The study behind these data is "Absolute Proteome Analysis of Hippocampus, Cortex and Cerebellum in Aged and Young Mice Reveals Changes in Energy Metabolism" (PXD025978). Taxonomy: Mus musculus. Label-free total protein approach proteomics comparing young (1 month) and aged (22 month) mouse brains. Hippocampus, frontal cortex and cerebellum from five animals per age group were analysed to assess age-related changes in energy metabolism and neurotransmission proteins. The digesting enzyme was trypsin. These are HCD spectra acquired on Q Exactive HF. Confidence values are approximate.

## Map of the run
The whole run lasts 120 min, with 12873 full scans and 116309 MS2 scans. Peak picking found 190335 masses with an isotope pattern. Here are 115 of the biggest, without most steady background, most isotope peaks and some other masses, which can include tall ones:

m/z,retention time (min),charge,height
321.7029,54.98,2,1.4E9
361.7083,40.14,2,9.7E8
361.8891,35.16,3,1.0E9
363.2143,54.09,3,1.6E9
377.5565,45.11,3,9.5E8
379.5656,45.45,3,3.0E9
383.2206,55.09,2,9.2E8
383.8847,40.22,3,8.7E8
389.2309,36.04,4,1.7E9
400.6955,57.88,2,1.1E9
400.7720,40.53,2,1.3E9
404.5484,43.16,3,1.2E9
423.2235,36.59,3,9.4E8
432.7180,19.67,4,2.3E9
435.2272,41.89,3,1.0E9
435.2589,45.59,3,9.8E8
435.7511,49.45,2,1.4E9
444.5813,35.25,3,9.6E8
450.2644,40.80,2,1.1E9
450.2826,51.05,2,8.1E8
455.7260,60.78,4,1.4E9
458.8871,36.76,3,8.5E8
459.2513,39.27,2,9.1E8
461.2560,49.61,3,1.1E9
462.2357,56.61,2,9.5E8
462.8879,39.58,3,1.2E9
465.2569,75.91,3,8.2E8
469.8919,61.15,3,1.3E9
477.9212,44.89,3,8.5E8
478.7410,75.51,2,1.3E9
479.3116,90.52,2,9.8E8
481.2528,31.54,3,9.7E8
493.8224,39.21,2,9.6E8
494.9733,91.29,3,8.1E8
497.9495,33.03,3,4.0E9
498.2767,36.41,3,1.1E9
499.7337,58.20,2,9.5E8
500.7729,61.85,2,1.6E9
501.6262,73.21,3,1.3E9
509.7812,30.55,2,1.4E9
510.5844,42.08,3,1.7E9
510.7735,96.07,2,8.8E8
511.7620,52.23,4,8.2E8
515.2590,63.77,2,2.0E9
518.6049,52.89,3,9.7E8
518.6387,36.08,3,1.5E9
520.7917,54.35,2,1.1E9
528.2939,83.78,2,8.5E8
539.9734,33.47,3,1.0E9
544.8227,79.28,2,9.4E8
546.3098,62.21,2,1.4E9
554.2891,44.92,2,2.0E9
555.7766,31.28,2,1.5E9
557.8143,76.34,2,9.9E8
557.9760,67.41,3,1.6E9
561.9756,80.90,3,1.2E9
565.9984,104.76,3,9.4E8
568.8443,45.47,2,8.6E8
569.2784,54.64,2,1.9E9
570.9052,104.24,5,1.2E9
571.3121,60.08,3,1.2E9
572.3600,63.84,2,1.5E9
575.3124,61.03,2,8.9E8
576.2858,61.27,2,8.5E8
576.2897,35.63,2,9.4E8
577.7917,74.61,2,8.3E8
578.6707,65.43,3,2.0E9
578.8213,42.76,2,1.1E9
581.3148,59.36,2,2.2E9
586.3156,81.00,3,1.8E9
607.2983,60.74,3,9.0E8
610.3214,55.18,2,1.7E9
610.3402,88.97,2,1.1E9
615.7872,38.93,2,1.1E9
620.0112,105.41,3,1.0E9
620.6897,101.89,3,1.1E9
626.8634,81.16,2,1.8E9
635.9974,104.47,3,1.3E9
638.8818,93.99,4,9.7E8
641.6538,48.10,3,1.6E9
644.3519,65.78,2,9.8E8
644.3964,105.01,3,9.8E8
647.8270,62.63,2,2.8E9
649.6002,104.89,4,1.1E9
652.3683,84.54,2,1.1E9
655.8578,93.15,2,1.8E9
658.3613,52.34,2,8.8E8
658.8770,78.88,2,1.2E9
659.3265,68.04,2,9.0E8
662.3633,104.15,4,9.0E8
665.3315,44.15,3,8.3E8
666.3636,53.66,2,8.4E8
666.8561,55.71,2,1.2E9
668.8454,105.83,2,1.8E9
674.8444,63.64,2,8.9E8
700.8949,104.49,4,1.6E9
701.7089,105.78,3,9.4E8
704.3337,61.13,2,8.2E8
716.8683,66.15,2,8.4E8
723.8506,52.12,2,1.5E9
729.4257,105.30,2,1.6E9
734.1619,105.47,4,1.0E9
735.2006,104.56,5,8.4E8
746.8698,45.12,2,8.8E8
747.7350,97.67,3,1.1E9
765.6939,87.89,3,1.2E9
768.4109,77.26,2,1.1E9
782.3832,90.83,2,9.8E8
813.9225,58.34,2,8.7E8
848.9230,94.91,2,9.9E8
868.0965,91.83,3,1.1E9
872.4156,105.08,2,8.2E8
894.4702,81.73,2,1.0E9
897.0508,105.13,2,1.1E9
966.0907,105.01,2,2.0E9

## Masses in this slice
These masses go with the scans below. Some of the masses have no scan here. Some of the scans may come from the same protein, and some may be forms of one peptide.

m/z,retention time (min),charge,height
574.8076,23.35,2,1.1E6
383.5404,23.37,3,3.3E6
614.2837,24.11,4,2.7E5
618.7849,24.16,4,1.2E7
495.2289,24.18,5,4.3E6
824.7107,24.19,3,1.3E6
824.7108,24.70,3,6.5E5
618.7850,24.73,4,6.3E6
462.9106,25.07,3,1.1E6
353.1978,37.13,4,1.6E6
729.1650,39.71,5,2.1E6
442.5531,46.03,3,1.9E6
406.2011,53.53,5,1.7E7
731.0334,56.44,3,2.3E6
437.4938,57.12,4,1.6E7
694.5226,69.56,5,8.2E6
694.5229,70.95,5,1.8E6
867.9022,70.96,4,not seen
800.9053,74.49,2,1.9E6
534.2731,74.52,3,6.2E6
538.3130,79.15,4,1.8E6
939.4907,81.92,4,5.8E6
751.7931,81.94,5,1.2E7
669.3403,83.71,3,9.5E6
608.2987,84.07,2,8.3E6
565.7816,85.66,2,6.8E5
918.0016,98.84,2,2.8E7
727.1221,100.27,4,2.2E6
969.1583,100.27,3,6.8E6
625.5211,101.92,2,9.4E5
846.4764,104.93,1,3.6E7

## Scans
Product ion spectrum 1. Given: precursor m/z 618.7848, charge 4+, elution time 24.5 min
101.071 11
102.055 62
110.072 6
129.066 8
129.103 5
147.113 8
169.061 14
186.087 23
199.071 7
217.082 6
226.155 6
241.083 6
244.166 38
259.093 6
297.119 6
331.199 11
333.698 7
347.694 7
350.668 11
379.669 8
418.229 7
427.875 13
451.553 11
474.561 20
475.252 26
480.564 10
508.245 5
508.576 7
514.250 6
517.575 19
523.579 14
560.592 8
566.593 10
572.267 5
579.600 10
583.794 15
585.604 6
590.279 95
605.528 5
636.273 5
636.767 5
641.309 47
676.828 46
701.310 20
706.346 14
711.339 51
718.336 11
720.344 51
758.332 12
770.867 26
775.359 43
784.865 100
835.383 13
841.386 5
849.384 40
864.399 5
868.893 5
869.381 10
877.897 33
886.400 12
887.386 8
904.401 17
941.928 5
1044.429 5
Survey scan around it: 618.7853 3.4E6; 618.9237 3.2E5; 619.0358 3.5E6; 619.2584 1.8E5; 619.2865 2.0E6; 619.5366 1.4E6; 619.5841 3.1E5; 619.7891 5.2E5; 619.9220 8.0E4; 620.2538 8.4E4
Fragment annotation: 147.113 y1 +K, 244.166 y2 +P, 331.199 y3 +S, 418.229 y4 +S, 475.252 y5 +G, 590.279 y6 +N(deam), 718.336 y7 +Q, 775.359 y8 +G, 904.401 y9 +E, 347.694 b5 2+, 583.794 b10 2+, 641.309 b11 2+ +D, 427.875 b11 3+, 676.828 b12 2+ +A, 451.553 b12 3+, 720.344 b13 2+ +S, 480.564 b13 3+, 784.865 b14 2+ +E, 523.579 b14 3+, 849.384 b15 2+ +E, 566.593 b15 3+, 877.897 b16 2+ +G, 585.604 b16 3+, 941.928 b17 2+ +Q, 129.103 y1-H2O, 226.155 y2-H2O, 572.267 y6-H2O, 701.310 y7-NH3, 350.668 y7-H2O 2+, 758.332 y8-NH3, 379.669 y8-NH3 2+, 711.339 b13-H2O 2+, 868.893 b16-H2O 2+, 869.381 b16-NH3 2+, 186.087 int. GQ, 199.071 int. SE-H2O, 217.082 int. SE, 241.083 int. EE-H2O, 259.093 int. EE, 101.071 imm. Q, 102.055 imm. E, 110.072 imm. H
Proposed sequence: TRWLHSGRGDDASEEGQN(deam)GSSPK [secure]
Source protein: Alpha-adducin (Add1, Q9QYC0)

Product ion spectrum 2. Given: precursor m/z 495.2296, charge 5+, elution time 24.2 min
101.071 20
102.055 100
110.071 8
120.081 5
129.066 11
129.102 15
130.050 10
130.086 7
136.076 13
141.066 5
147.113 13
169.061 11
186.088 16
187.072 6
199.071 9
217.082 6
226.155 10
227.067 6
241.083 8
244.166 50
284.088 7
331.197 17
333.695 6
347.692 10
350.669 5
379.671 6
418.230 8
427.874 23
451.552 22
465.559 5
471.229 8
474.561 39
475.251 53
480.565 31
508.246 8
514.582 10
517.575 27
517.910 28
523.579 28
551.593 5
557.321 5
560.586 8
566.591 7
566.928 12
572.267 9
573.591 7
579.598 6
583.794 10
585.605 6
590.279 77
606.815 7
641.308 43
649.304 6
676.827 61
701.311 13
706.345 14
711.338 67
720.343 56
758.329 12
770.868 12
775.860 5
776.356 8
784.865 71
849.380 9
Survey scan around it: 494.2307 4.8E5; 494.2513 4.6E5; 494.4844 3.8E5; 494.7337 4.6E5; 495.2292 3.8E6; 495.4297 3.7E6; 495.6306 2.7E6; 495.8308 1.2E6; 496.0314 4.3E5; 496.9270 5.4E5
The same neutral mass as scan 1, at another charge and at about the same time. Shared peaks include that scan's b15 3+, b16 3+, y1, y2, y3, y4, y5 and y6.
Fragment annotation: 147.113 y1 +K, 244.166 y2 +P, 331.197 y3 +S, 418.230 y4 +S, 475.251 y5 +G, 590.279 y6 +N(deam), 557.321 b4, 347.692 b5 2+ +H, 583.794 b10 2+, 641.308 b11 2+ +D, 427.874 b11 3+, 676.827 b12 2+ +A, 451.552 b12 3+, 720.343 b13 2+ +S, 480.565 b13 3+, 784.865 b14 2+ +E, 523.579 b14 3+, 849.380 b15 2+ +E, 566.591 b15 3+, 585.605 b16 3+ +G, 129.102 y1-H2O, 130.086 y1-NH3, 226.155 y2-H2O, 572.267 y6-H2O, 701.311 y7-NH3, 350.669 y7-H2O 2+, 758.329 y8-NH3, 379.671 y8-NH3 2+, 711.338 b13-H2O 2+, 775.860 b14-H2O 2+, 776.356 b14-NH3 2+, 186.088 int. GQ, 187.072 int. DA, 199.071 int. SE-H2O, 217.082 int. SE, 101.071 imm. Q, 102.055 imm. E, 110.071 imm. H, 566.928 b15 3+ isotope
Proposed sequence: TRWLHSGRGDDASEEGQN(deam)GSSPK [secure]
Source protein: Alpha-adducin (Add1, Q9QYC0)

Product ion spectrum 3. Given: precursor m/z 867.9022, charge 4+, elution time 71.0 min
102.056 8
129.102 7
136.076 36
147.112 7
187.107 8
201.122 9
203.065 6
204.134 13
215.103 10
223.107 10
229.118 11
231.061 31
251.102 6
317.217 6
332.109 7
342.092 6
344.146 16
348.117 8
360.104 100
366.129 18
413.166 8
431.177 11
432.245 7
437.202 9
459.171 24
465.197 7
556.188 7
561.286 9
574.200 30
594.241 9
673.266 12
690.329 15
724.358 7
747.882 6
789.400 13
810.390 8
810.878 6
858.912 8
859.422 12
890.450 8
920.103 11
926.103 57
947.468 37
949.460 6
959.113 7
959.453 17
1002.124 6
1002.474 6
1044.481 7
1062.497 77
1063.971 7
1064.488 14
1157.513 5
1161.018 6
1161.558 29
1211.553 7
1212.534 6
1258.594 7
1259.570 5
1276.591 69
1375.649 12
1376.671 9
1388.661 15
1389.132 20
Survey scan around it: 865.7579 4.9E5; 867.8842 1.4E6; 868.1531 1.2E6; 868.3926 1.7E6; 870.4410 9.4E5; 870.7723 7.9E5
Fragment annotation: 147.112 y1 +K, 724.358 y13 2+, 810.390 y15 2+ +GD, 1063.971 y20 2+, 1161.018 y22 2+ +GH, 1211.553 y23 2+ +T, 1388.661 y27 2+, 926.103 y27 3+, 959.113 y28 3+ +V, 1002.124 y29 3+ +E, 251.102 b2 +YS, 366.129 b3 +D, 465.197 b4 +V, 594.241 b5 +E, 129.102 y1-H2O, 348.117 b3-H2O, 858.912 b17-H2O 2+, 223.107 a2, 437.202 a4, 344.146 int. DVE, 431.177 int. SDVE, 102.056 imm. E, 136.076 imm. Y, 959.453 y28 3+ isotope
Proposed sequence: YSDVEVPASVTGHSFASDGDSGTCSPLRHSFQK [probable]
Source protein: Alpha-adducin (Add1, Q9QYC0)

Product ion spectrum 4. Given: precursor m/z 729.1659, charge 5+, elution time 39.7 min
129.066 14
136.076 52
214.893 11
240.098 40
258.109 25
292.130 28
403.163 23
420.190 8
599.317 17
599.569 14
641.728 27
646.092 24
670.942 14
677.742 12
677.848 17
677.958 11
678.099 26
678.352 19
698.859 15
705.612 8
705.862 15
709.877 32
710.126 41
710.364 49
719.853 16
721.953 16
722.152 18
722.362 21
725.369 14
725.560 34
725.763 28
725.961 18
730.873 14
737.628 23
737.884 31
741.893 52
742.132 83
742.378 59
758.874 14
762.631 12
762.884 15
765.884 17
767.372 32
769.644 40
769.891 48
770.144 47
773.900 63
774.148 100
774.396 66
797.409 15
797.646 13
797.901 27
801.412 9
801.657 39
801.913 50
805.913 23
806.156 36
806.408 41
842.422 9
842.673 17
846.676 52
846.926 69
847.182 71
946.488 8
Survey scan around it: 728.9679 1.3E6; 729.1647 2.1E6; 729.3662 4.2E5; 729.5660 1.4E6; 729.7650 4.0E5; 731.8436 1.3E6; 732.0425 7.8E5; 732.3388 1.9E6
Fragment annotation: nothing assigned
Proposed sequence: unidentified

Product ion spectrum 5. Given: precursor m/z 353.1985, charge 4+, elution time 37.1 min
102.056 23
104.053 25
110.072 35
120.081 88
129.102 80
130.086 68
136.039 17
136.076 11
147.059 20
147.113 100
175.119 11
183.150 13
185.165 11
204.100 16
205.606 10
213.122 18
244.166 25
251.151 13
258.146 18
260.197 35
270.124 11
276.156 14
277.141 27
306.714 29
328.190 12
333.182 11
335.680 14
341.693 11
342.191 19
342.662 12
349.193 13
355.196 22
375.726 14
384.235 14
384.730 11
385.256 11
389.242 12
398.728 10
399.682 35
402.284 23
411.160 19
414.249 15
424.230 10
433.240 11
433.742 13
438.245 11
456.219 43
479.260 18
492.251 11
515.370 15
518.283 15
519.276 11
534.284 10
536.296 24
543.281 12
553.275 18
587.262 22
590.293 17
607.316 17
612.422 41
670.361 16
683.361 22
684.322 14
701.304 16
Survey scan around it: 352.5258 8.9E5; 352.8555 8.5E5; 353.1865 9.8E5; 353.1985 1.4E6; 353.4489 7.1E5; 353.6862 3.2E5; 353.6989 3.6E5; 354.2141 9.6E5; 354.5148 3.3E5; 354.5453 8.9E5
Fragment annotation: 147.113 y1 +K, 402.284 y3 +RV, 515.370 y4 +I, 612.422 y5 +P, 306.714 y5 2+, 438.245 b4, 553.275 b5 +D, 277.141 b5 2+, 684.322 b6 +M, 342.662 b6 2+, 399.682 b7 2+ +N, 129.102 y1-H2O, 130.086 y1-NH3, 385.256 y3-NH3, 456.219 int. SRPD, 104.053 imm. M
Proposed sequence: PSRPDMNPIRVK [secure]
Source protein: Cap-specific mRNA (nucleoside-2'-O-)-methyltransferase 1 (Cmtr1, Q9DBC3)

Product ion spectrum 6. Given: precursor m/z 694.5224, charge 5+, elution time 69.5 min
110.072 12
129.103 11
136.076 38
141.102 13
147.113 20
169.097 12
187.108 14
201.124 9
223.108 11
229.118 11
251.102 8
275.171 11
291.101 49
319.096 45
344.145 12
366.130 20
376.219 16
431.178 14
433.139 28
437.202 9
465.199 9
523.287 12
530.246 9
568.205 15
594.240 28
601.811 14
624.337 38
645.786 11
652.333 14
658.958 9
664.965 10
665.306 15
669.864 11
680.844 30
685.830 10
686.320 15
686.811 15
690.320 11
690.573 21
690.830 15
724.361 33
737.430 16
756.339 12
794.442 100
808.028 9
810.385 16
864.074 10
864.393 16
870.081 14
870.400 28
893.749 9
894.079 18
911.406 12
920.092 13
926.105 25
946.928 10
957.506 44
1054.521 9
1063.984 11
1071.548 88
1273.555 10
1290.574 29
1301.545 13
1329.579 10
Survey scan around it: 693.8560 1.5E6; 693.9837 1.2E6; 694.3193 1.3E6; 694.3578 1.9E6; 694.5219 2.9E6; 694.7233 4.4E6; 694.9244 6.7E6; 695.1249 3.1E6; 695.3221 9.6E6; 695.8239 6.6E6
Same neutral mass as scan 3, in a different charge state. Recurring here: that scan's b3, b4, b5, y1, y13 2+, y15 2+, y20 2+ and y27 3+.
Fragment annotation: 147.113 y1 +K, 275.171 y2 +Q, 601.811 y10 2+, 652.333 y11 2+ +T, 680.844 y12 2+ +G, 724.361 y13 2+ +S, 810.385 y15 2+ +GD, 911.406 y17 2+ +SD, 946.928 y18 2+ +A, 1063.984 y20 2+ +SF, 808.028 y23 3+ +TGH, 893.749 y26 3+ +ASV, 926.105 y27 3+ +P, 251.102 b2 +YS, 366.130 b3 +D, 465.199 b4 +V, 594.240 b5 +E, 129.103 y1-H2O, 223.108 a2, 437.202 a4, 344.145 int. DVE, 431.178 int. SDVE, 110.072 imm. H, 136.076 imm. Y, 894.079 y26 3+ isotope
Proposed sequence: YSDVEVPASVTGHSFASDGDSGTCSPLRHSFQK [secure]
Source protein: Alpha-adducin (Add1, Q9QYC0)

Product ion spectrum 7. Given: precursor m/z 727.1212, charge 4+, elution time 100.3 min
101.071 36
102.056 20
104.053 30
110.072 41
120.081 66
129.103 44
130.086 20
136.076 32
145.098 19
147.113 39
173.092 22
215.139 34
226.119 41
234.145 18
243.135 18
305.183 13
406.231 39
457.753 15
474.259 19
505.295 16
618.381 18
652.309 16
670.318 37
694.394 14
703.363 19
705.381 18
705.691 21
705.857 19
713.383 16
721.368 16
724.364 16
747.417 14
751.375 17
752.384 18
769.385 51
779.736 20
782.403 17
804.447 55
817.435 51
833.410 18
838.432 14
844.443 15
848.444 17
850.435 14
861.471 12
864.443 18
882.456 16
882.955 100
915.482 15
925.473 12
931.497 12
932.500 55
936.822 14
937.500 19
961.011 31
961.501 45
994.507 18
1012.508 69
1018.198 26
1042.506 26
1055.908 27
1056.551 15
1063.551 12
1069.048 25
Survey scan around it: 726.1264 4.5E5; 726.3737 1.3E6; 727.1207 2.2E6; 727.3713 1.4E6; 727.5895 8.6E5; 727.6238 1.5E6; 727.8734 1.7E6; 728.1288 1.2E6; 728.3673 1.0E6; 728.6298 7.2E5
Fragment annotation: 147.113 y1 +K, 234.145 y2 +S, 305.183 y3 +A, 406.231 y4 +T, 505.295 y5 +V, 618.381 y6 +L, 747.417 y7 +E, 804.447 y8 +G, 932.500 y9 +Q, 694.394 y13 2+, 817.435 y15 2+ +MD, 882.955 y16 2+ +M, 961.011 y18 2+ +GV, 1012.508 y19 2+ +C, 1069.048 y20 2+ +L, 173.092 b2 +TA, 670.318 b7, 769.385 b8 +V, 882.456 b9 +L, 1042.506 b11 +CG, 129.103 y1-H2O, 130.086 y1-NH3, 915.482 y9-NH3, 457.753 y9-H2O 2+, 652.309 b7-H2O, 751.375 b8-H2O, 145.098 a2, 215.139 int. EL-CO, 226.119 int. PQ, 243.135 int. EL, 101.071 imm. Q, 102.056 imm. E, 104.053 imm. M
Proposed sequence: TAGPQSQVLCGVMMDRSLVQGELVTASK [secure]
Source protein: Alpha-adducin (Add1, Q9QYC0)

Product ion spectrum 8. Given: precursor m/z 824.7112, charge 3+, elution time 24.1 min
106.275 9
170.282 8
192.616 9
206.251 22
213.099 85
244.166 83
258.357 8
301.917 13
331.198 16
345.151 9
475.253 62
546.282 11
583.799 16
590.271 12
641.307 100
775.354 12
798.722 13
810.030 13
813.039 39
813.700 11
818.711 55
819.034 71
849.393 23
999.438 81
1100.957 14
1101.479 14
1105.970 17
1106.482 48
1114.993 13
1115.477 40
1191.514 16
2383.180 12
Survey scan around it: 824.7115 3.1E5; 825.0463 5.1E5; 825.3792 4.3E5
Same neutral mass as scan 2, at another charge and at about the same time. Recurring here: scan 2's b10 2+, b11 2+, b15 2+, y2, y3, y5 and y6.
Fragment annotation: 244.166 y2 +PK, 331.198 y3 +S, 475.253 y5 +GS, 590.271 y6 +N(deam), 775.354 y8 +GQ, 1191.514 y12, 583.799 b10 2+, 641.307 b11 2+ +D, 849.393 b15 2+, 999.438 b18 2+ +GQN(deam), 1114.993 b21 2+ +GSS, 1105.970 b21-H2O 2+, 1106.482 b21-NH3 2+, 818.711 p-H2O 3+, 819.034 p-NH3 3+
Proposed sequence: TRWLHSGRGDDASEEGQN(deam)GSSPK [probable]
Source protein: Alpha-adducin (Add1, Q9QYC0)

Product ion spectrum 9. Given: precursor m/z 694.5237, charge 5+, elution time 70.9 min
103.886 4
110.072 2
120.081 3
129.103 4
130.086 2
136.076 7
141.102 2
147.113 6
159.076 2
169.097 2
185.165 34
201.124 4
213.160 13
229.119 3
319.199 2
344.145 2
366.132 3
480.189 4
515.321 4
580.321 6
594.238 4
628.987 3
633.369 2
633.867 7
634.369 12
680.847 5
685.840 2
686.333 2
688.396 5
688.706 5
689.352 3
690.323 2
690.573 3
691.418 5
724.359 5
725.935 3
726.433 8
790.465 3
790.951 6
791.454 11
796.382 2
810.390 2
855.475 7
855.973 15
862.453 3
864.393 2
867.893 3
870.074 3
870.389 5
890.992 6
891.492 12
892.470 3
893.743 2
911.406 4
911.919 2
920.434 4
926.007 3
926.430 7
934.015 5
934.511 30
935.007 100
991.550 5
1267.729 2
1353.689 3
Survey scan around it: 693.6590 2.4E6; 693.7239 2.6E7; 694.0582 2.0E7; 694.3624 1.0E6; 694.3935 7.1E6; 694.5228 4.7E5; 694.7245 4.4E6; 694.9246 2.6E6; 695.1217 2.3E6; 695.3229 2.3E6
The same neutral mass as scan 3, in a different charge state and at about the same time. Recurring here: scan 3's b3, b5, y1, y13 2+ and y15 2+.
Fragment annotation: 147.113 y1 +K, 680.847 y12 2+, 724.359 y13 2+ +S, 810.390 y15 2+ +GD, 911.406 y17 2+ +SD, 870.074 y25 3+, 893.743 y26 3+ +A, 366.132 b3 +YSD, 594.238 b5 +VE, 867.893 b17 2+, 129.103 y1-H2O, 130.086 y1-NH3, 110.072 imm. H, 120.081 imm. F, 136.076 imm. Y
Proposed sequence: YSDVEVPASVTGHSFASDGDSGTCSPLRHSFQK [probable]
Source protein: Alpha-adducin (Add1, Q9QYC0)

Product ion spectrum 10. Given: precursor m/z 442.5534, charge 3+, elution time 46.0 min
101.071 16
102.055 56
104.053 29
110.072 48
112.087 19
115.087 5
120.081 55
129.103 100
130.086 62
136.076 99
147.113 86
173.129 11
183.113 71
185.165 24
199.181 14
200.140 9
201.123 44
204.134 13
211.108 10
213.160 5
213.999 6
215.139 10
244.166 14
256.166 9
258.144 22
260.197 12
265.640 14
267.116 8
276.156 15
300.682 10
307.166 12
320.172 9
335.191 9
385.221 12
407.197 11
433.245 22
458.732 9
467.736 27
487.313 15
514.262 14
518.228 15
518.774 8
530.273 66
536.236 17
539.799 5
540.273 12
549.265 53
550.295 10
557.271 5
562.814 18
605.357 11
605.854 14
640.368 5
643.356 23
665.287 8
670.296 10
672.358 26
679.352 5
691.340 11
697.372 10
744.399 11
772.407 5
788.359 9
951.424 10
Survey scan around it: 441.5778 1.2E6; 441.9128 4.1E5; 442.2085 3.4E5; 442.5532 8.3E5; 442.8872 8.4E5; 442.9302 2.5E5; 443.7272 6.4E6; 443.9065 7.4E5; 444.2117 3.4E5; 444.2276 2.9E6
Fragment annotation: 147.113 y1 +K, 276.156 y2 +E, 407.197 y3 +M, 536.236 y4 +E, 665.287 y5 +E, 467.736 y7 2+ +RL, 549.265 y8 2+ +Y, 129.103 y1-H2O, 130.086 y1-NH3, 258.144 y2-H2O, 518.228 y4-H2O, 458.732 y7-H2O 2+, 211.108 b2-H2O, 530.273 b4-H2O, 265.640 b4-H2O 2+, 643.356 b5-H2O, 772.407 b6-H2O, 102.055 a1, 201.123 a2, 320.172 int. YR, 104.053 imm. M, 112.087 imm. R-NH3, 136.076 imm. Y
Proposed sequence: EVYRLEEMEK [secure]
Source protein: Cap-specific mRNA (nucleoside-2'-O-)-methyltransferase 1 (Cmtr1, Q9DBC3)

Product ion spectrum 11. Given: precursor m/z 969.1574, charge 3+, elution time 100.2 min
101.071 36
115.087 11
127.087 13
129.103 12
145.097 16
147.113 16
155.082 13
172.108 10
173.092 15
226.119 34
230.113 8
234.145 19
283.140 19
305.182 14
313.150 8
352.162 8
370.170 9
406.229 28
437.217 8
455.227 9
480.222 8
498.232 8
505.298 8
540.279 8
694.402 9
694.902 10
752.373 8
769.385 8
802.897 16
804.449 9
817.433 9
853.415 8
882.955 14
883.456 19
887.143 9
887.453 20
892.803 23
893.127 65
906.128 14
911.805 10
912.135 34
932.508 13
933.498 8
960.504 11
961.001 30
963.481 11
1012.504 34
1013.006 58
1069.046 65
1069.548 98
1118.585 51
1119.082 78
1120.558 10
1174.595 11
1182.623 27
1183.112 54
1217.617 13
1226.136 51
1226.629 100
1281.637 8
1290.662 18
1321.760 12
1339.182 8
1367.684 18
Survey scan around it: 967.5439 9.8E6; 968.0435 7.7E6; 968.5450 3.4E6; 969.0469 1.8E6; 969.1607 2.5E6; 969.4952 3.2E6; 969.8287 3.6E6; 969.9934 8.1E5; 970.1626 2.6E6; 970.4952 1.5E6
Same neutral mass as scan 7, at another charge and at about the same time. The peaks in common include that scan's y8, y9, y13 2+, y15 2+, y16 2+, y18 2+, y19 2+ and y20 2+.
Fragment annotation: 147.113 y1 +K, 234.145 y2 +S, 305.182 y3 +A, 406.229 y4 +T, 505.298 y5 +V, 804.449 y8 +GEL, 932.508 y9 +Q, 694.402 y13 2+, 817.433 y15 2+ +MD, 882.955 y16 2+ +M, 961.001 y18 2+ +GV, 1012.504 y19 2+ +C, 1069.046 y20 2+ +L, 1118.585 y21 2+ +V, 1226.136 y23 2+ +SQ, 173.092 b2 +TA, 230.113 b3 +G, 455.227 b5 +PQ, 769.385 b8 +SQV, 129.103 y1-H2O, 1217.617 y23-NH3 2+, 1281.637 y24-NH3 2+, 155.082 b2-H2O, 437.217 b5-H2O, 145.097 a2, 963.481 p-NH3 3+, 226.119 int. AGP, 283.140 int. GPQ, 313.150 int. PQS, 370.170 int. GPQS, 540.279 int. PQSQV, 101.071 imm. Q, 694.902 y13 2+ isotope, 883.456 y16 2+ isotope, 1013.006 y19 2+ isotope, 1069.548 y20 2+ isotope, 1119.082 y21 2+ isotope, 1226.629 y23 2+ isotope
Proposed sequence: TAGPQSQVLCGVMMDRSLVQGELVTASK [secure]
Source protein: Alpha-adducin (Add1, Q9QYC0)

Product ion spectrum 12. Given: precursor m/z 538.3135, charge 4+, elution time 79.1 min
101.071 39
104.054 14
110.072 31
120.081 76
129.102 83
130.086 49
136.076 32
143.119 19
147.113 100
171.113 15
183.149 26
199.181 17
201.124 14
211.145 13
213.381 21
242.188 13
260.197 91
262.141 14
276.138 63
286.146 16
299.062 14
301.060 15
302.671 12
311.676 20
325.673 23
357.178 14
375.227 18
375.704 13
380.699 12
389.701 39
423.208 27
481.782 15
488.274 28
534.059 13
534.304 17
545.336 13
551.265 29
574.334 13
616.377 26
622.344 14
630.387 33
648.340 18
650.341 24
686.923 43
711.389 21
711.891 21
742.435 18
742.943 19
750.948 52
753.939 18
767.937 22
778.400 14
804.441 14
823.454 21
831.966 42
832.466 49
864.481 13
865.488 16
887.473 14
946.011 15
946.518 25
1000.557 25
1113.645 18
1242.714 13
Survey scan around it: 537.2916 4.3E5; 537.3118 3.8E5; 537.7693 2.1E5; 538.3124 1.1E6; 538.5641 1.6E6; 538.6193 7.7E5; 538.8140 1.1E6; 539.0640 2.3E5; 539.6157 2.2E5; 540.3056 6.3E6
Fragment annotation: 147.113 y1 +K, 260.197 y2 +L, 375.227 y3 +D, 545.336 y5 +GI, 616.377 y6 +A, 630.387 y12 2+, 686.923 y13 2+ +L, 750.948 y14 2+ +Q, 286.146 b2 +ER, 423.208 b3 +H, 551.265 b4 +Q, 276.138 b4 2+, 650.341 b5 +V, 325.673 b5 2+, 778.400 b6 +Q, 389.701 b6 2+, 711.389 b12 2+, 767.937 b13 2+ +I, 831.966 b15 2+ +AG, 946.011 b17 2+ +ID, 129.102 y1-H2O, 130.086 y1-NH3, 242.188 y2-H2O, 1242.714 y12-NH3, 742.435 y14-NH3 2+, 380.699 b6-H2O 2+, 823.454 b15-NH3 2+, 622.344 a5, 534.059 p-NH3 4+, 143.119 int. LG-CO, 171.113 int. LG, 357.178 int. AGID, 101.071 imm. Q, 110.072 imm. H, 120.081 imm. F, 711.891 b12 2+ isotope, 742.943 y14-NH3 2+ isotope, 832.466 b15 2+ isotope, 946.518 b17 2+ isotope
Proposed sequence: ERHQVQLLGRGFIAGIDLK [secure]
Source protein: Probable ATP-dependent RNA helicase DDX23 (Ddx23, D3Z0M9)

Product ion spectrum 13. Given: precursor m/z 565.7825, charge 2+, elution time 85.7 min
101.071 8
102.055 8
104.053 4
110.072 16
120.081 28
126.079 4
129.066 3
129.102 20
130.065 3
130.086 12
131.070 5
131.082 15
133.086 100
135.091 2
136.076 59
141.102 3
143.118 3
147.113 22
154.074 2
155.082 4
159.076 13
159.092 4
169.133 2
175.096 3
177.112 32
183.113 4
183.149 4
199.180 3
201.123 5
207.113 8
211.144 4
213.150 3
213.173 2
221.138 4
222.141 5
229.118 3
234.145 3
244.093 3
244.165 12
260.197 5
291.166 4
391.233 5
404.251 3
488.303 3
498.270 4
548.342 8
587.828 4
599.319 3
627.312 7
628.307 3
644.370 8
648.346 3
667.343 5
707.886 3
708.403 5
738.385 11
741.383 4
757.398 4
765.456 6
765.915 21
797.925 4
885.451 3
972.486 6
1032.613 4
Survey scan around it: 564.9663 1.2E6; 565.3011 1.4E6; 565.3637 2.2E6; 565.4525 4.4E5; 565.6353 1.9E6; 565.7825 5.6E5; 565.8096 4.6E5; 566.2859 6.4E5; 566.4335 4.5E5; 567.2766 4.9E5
Fragment annotation: 147.113 y1 +K, 244.165 y2 +P, 391.233 y3 +F, 667.343 y5 +FE, 738.385 y6 +A, 885.451 y7 +F, 972.486 y8 +S, 159.076 b2 +SA, 129.102 y1-H2O, 130.086 y1-NH3, 131.082 a2, 102.055 imm. E, 120.081 imm. F
Proposed sequence: SASFAFEFPK [secure]
Source protein: Inactive tyrosine-protein kinase PRAG1 (Prag1, Q571I4)

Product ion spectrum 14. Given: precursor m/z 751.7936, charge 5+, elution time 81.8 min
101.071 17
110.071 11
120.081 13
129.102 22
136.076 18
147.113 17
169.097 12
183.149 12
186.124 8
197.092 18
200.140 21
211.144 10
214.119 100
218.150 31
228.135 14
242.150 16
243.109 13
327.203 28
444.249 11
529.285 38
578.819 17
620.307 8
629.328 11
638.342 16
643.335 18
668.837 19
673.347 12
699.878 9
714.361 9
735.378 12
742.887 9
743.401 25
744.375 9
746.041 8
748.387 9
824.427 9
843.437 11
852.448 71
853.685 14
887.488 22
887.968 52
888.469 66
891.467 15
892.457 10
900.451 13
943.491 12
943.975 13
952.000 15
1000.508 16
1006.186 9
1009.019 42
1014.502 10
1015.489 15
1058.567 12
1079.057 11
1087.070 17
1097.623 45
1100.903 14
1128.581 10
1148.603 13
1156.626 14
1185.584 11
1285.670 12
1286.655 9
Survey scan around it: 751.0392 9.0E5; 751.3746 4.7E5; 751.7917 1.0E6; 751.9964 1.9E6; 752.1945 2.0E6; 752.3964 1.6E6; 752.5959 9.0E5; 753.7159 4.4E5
Fragment annotation: 147.113 y1 +K, 218.150 y2 +A, 891.467 y8, 1148.603 y11 +SAV, 1285.670 y12 +H, 643.335 y12 2+, 699.878 y13 2+ +L, 852.448 y16 2+ +GFT, 887.968 y17 2+ +A, 952.000 y18 2+ +Q, 1009.019 y19 2+ +N, 1058.567 y20 2+ +V, 1087.070 y21 2+ +G, 1100.903 y32 3+, 214.119 b2 +VN, 327.203 b3 +L, 735.378 b14 2+, 1128.581 b22 2+, 129.102 y1-H2O, 200.140 y2-H2O, 843.437 y16-H2O 2+, 943.491 y18-NH3 2+, 1000.508 y19-NH3 2+, 197.092 b2-NH3, 186.124 a2, 748.387 p-NH3 5+, 228.135 int. NL, 242.150 int. LQ, 243.109 int. NQ, 101.071 imm. Q, 110.071 imm. H, 120.081 imm. F, 136.076 imm. Y, 888.469 y17 2+ isotope
Proposed sequence: VNLQGDIVDRGSTNLGVNQAGFTLHSAVYAARPDAK [probable]
Source protein: Alpha-adducin (Add1, Q9QYC0)

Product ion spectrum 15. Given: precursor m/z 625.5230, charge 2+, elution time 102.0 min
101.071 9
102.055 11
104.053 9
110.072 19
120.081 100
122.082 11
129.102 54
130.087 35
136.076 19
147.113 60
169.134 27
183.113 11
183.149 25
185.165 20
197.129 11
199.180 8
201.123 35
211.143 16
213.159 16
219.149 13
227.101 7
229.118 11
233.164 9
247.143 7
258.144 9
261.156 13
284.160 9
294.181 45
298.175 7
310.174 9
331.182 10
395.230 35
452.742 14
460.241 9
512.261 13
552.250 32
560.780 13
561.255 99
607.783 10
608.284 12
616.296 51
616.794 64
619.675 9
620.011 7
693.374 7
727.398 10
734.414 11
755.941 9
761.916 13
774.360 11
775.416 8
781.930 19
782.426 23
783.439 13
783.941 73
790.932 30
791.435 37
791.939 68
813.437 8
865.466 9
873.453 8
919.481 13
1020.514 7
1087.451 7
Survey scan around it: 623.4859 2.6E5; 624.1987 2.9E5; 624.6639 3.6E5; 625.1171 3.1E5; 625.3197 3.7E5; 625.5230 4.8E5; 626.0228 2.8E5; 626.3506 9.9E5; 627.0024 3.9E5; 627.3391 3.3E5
Fragment annotation: nothing assigned
Proposed sequence: unknown

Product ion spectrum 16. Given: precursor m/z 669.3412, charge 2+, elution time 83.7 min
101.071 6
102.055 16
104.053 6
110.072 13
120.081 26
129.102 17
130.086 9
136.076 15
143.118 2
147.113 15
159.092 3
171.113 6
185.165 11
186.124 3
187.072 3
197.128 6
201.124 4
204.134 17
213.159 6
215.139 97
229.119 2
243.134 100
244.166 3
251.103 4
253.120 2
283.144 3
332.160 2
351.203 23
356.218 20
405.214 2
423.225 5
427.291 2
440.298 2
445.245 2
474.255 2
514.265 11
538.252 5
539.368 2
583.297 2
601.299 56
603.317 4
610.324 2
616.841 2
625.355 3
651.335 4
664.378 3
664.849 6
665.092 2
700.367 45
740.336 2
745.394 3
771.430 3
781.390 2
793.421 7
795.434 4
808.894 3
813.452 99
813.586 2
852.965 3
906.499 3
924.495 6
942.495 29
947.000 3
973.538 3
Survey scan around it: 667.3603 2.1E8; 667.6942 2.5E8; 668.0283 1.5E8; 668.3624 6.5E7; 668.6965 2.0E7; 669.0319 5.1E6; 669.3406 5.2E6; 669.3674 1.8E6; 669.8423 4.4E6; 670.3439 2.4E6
Fragment annotation: nothing assigned
Proposed sequence: no peptide assigned

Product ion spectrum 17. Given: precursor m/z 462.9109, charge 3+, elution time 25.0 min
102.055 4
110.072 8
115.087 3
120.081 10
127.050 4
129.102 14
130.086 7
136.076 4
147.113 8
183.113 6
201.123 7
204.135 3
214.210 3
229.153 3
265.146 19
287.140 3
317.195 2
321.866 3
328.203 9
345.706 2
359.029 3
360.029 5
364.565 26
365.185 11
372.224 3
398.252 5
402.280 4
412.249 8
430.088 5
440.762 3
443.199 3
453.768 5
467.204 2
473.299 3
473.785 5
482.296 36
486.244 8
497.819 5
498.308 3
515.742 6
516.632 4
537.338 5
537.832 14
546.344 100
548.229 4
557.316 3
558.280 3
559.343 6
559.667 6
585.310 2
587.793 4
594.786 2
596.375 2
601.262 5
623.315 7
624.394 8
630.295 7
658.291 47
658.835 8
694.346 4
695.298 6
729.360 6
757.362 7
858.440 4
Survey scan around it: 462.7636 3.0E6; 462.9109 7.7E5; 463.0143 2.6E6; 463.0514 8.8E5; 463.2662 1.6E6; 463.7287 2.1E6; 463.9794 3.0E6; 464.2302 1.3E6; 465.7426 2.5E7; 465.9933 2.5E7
Fragment annotation: 147.113 y1 +K, 858.440 y8, 265.146 b4 2+, 515.742 b9 2+, 129.102 y1-H2O, 130.086 y1-NH3, 102.055 imm. E
Proposed sequence: RRTDPECTAPLK [probable]
Source protein: Cap-specific mRNA (nucleoside-2'-O-)-methyltransferase 1 (Cmtr1, Q9DBC3)

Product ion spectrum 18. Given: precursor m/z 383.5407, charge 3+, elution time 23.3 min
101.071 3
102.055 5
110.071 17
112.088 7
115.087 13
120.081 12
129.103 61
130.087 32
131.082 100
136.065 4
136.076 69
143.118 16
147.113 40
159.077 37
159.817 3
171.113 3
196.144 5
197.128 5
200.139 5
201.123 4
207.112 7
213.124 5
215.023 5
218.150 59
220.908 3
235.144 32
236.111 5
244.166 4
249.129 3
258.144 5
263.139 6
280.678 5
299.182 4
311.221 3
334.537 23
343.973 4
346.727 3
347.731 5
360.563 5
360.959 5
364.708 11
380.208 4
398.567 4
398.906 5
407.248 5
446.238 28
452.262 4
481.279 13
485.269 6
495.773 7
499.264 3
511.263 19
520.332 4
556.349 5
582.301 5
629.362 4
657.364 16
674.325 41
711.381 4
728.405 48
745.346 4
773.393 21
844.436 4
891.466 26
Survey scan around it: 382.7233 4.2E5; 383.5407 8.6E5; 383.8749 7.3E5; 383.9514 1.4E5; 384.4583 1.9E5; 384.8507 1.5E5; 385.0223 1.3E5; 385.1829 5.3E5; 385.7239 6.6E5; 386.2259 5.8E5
Against scan 14, this peptide measures about 2606.33 Da lighter. Recurring here: that scan's y1, y2 and y8.
Fragment annotation: 147.113 y1 +K, 218.150 y2 +A, 657.364 y6, 728.405 y7 +A, 364.708 y7 2+, 891.466 y8 +Y, 446.238 y8 2+, 495.773 y9 2+ +V, 159.077 b2 +SA, 258.144 b3 +V, 129.103 y1-H2O, 130.087 y1-NH3, 200.139 y2-H2O, 201.123 y2-NH3, 711.381 y7-NH3, 131.082 a2, 143.118 int. AV-CO, 171.113 int. AV, 235.144 int. VY-CO, 263.139 int. VY, 299.182 int. AAR, 112.088 imm. R-NH3, 136.076 imm. Y
Proposed sequence: SAVYAARPDAK [secure]
Source protein: Alpha-adducin (Add1, Q9QYC0)

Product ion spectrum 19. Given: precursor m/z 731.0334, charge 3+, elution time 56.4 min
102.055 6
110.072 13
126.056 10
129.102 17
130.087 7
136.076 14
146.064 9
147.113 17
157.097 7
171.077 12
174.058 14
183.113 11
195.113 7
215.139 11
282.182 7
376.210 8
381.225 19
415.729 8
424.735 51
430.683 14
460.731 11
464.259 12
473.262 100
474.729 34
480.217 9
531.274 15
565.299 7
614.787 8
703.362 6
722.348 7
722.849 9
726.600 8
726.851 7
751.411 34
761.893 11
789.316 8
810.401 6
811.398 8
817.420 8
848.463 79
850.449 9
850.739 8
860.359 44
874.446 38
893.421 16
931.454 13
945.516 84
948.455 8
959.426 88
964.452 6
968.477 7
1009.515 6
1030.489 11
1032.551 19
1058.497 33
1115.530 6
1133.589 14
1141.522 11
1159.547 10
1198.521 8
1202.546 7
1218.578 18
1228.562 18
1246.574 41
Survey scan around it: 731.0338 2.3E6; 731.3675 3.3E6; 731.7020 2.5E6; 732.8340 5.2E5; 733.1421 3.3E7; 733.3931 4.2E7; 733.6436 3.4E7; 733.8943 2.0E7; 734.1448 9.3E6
Fragment annotation: 147.113 y1 +K, 381.225 y3 +PH, 751.411 y7, 376.210 y7 2+, 848.463 y8 +P, 424.735 y8 2+, 945.516 y9 +P, 473.262 y9 2+, 1032.551 y10 +S, 1133.589 y11 +T, 789.316 b7, 860.359 b8 +A, 430.683 b8 2+, 959.426 b9 +V, 480.217 b9 2+, 1058.497 b10 +V, 1159.547 b11 +T, 1246.574 b12 +S, 129.102 y1-H2O, 130.087 y1-NH3, 415.729 y8-H2O 2+, 464.259 y9-H2O 2+, 1141.522 b11-H2O, 1228.562 b12-H2O, 614.787 b12-H2O 2+, 811.398 b16-NH3 2+, 195.113 int. PP, 565.299 int. PPPTTA, 110.072 imm. H
Proposed sequence: (carb)-MNGDTRAAVVTSPPPTTAPHK [favoured]
Source protein: Alpha-adducin (Add1, Q9QYC0), if the peptide is right

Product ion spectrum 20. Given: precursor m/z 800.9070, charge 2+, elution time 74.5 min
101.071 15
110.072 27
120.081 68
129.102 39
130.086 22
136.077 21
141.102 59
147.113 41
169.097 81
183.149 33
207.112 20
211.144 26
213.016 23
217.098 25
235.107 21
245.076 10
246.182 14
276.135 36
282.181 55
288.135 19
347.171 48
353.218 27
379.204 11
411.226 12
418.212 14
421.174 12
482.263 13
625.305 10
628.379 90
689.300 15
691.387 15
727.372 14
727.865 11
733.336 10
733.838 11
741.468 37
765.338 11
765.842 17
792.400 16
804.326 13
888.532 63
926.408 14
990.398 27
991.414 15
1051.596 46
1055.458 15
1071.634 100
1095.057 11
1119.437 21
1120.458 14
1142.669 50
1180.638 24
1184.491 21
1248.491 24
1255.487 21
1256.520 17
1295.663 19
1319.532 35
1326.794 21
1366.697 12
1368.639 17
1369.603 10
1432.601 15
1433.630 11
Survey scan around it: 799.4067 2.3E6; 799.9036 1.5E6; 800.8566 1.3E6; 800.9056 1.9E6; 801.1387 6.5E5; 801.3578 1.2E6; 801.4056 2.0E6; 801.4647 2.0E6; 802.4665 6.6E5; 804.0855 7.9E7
Fragment annotation: 147.113 y1 +K, 246.182 y2 +V, 628.379 y5 +PRE, 741.468 y6 +I, 888.532 y7 +F, 1051.596 y8 +Y, 1180.638 y9 +E, 1295.663 y10 +D, 1366.697 y11 +A, 727.372 y12 2+ +S, 235.107 b2 +FS, 421.174 b4 +AD, 129.102 y1-H2O, 130.086 y1-NH3, 217.098 b2-H2O, 288.135 b3-H2O, 207.112 a2, 792.400 p-NH3 2+, 120.081 imm. F, 136.077 imm. Y
Proposed sequence: FSADEYFIPREVK [secure]
Source protein: Protein archease (Zbtb8os, Q505B7)

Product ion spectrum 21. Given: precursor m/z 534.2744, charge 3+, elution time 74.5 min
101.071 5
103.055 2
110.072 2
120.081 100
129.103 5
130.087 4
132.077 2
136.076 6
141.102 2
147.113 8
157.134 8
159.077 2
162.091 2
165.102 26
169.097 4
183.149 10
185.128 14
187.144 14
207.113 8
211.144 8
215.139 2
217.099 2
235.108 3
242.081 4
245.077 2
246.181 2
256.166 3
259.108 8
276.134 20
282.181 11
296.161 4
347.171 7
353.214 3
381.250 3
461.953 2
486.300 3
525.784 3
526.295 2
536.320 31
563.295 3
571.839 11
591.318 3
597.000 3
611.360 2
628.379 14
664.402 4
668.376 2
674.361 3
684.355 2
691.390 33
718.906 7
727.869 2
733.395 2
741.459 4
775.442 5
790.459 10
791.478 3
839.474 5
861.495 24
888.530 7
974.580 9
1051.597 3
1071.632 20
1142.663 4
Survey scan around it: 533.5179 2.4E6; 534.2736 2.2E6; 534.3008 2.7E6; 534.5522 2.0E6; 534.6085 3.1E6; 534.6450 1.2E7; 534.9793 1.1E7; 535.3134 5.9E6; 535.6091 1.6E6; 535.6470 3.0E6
Same neutral mass as scan 20, in a different charge state and at about the same time. Recurring here: scan 20's b2, y1, y2, y5, y6, y7 and y8.
Fragment annotation: 147.113 y1 +K, 246.181 y2 +V, 628.379 y5 +PRE, 741.459 y6 +I, 888.530 y7 +F, 1051.597 y8 +Y, 526.295 y8 2+, 235.108 b2 +FS, 129.103 y1-H2O, 130.087 y1-NH3, 611.360 y5-NH3, 217.099 b2-H2O, 207.113 a2, 120.081 imm. F, 136.076 imm. Y
Proposed sequence: FSADEYFIPREVK [secure]
Source protein: Protein archease (Zbtb8os, Q505B7)
Likely interfering peptide: FQAIAPLAVPRYQK (3+), giving 276.134 b2, 347.171 b3, 691.390 y5, 790.459 y6, 861.495 y7, 974.580 y8, 1071.632 y9, 1142.663 y10

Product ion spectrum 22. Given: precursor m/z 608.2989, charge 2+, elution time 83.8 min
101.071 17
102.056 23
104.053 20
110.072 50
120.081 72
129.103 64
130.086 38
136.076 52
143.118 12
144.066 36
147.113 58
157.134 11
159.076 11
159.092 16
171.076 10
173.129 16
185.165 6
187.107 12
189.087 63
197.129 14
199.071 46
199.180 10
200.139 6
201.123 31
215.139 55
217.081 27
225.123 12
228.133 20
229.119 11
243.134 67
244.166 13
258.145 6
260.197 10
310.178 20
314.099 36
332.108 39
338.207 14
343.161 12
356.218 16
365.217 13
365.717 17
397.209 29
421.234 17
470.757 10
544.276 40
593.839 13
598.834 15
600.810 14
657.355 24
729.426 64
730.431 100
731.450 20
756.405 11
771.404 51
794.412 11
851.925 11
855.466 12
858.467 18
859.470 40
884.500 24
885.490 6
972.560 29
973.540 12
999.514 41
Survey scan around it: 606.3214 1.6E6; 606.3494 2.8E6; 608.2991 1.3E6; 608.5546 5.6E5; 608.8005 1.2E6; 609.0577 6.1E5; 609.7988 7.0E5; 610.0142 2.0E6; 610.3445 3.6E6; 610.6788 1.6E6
Fragment annotation: 147.113 y1 +K, 310.178 y2 +Y, 397.209 y3 +S, 544.276 y4 +F, 657.355 y5 +I, 771.404 y6 +N, 999.514 y8 +DI, 217.081 b2 +DT, 332.108 b3 +D, 129.103 y1-H2O, 130.086 y1-NH3, 199.071 b2-H2O, 314.099 b3-H2O, 189.087 a2, 343.161 int. DIN, 120.081 imm. F, 136.076 imm. Y
Proposed sequence: DTDINIFSYK [secure]
Source protein: Cap-specific mRNA (nucleoside-2'-O-)-methyltransferase 1 (Cmtr1, Q9DBC3)

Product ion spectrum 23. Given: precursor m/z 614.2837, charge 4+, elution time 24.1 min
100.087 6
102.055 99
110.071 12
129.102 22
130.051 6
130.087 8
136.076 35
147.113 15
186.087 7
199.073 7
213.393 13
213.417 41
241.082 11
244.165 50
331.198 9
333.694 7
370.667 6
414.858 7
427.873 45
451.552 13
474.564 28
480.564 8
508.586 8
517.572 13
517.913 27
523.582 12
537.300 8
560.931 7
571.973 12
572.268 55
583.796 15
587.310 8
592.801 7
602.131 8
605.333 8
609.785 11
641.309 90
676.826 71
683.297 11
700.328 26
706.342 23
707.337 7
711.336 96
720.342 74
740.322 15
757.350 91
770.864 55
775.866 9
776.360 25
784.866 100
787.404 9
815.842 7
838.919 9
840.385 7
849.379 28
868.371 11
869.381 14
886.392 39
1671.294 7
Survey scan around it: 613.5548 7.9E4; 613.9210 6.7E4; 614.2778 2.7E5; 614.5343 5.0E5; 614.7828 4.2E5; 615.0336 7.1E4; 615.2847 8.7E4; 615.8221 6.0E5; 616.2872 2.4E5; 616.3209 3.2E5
Against scan 1, this peptide measures about 18.00 Da lighter. Recurring here: that scan's b13 2+, b13 3+, b14 2+, b14 3+, b15 2+, y1, y2 and y3. Shifted by that mass: that scan's y6 to 572.268, y7 to 700.328, y8 to 757.350, y9 to 886.392.
Fragment annotation: 147.113 y1 +K, 244.165 y2 +P, 331.198 y3 +S, 572.268 y6 +N(-nh3)GS, 700.328 y7 +Q, 757.350 y8 +G, 886.392 y9 +E, 583.796 b10 2+, 641.309 b11 2+ +D, 427.873 b11 3+, 676.826 b12 2+ +A, 451.552 b12 3+, 720.342 b13 2+ +S, 480.564 b13 3+, 784.866 b14 2+ +E, 523.582 b14 3+, 849.379 b15 2+ +E, 129.102 y1-H2O, 130.087 y1-NH3, 683.297 y7-NH3, 740.322 y8-NH3, 370.667 y8-NH3 2+, 711.336 b13-H2O 2+, 775.866 b14-H2O 2+, 776.360 b14-NH3 2+, 840.385 b15-H2O 2+, 869.381 b16-NH3 2+, 609.785 p-H2O 4+, 186.087 int. GQ, 102.055 imm. E, 110.071 imm. H
Proposed sequence: TRWLHSGRGDDASEEGQN(-nh3)GSSPK [favoured]
Source protein: Alpha-adducin (Add1, Q9QYC0), if the peptide is right

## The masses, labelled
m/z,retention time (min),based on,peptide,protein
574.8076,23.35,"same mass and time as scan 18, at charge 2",SAVYAARPDAK,Add1
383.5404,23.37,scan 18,SAVYAARPDAK,Add1
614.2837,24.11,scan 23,TRWLHSGRGDDASEEGQN(-nh3)GSSPK (uncertain),"Add1, if the peptide is right"
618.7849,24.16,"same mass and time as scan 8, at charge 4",TRWLHSGRGDDASEEGQN(deam)GSSPK,Add1
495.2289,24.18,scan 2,TRWLHSGRGDDASEEGQN(deam)GSSPK,Add1
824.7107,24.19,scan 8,TRWLHSGRGDDASEEGQN(deam)GSSPK,Add1
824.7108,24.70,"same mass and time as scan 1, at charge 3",TRWLHSGRGDDASEEGQN(deam)GSSPK,Add1
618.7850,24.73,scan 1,TRWLHSGRGDDASEEGQN(deam)GSSPK,Add1
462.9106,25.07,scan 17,RRTDPECTAPLK,Cmtr1
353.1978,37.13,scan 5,PSRPDMNPIRVK,Cmtr1
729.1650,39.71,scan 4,unassigned,-
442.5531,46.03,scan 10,EVYRLEEMEK,Cmtr1
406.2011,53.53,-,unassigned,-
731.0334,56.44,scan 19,(carb)-MNGDTRAAVVTSPPPTTAPHK (uncertain),"Add1, if the peptide is right"
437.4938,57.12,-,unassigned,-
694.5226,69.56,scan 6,YSDVEVPASVTGHSFASDGDSGTCSPLRHSFQK,Add1
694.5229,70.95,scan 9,YSDVEVPASVTGHSFASDGDSGTCSPLRHSFQK,Add1
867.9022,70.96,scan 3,YSDVEVPASVTGHSFASDGDSGTCSPLRHSFQK,Add1
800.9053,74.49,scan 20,FSADEYFIPREVK,Zbtb8os
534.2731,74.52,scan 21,FSADEYFIPREVK,Zbtb8os
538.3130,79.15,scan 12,ERHQVQLLGRGFIAGIDLK,Ddx23
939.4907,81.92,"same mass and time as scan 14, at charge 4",VNLQGDIVDRGSTNLGVNQAGFTLHSAVYAARPDAK,Add1
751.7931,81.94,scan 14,VNLQGDIVDRGSTNLGVNQAGFTLHSAVYAARPDAK,Add1
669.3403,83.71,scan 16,unassigned,-
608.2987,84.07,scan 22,DTDINIFSYK,Cmtr1
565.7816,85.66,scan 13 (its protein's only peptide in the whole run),SASFAFEFPK,Prag1 (rests on one peptide)
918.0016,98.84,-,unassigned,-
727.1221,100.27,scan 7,TAGPQSQVLCGVMMDRSLVQGELVTASK,Add1
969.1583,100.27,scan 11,TAGPQSQVLCGVMMDRSLVQGELVTASK,Add1
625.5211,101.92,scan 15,unassigned,-
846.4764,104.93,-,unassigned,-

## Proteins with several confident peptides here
- Scans 1, 2, 3, 6, 7, 8, 9, 11, 14 and 18: 5 peptides of Alpha-adducin (Add1, Q9QYC0). These scans cover residues 200-235, 407-439, 445-467 and 516-543 of its 735 residues. Scans 19 and 23 may belong here too.
- Scans 5, 10, 17 and 22: 4 peptides of Cap-specific mRNA (nucleoside-2'-O-)-methyltransferase 1 (Cmtr1, Q9DBC3). These scans cover residues 3-14, 563-572 and 692-713 of its 837 residues.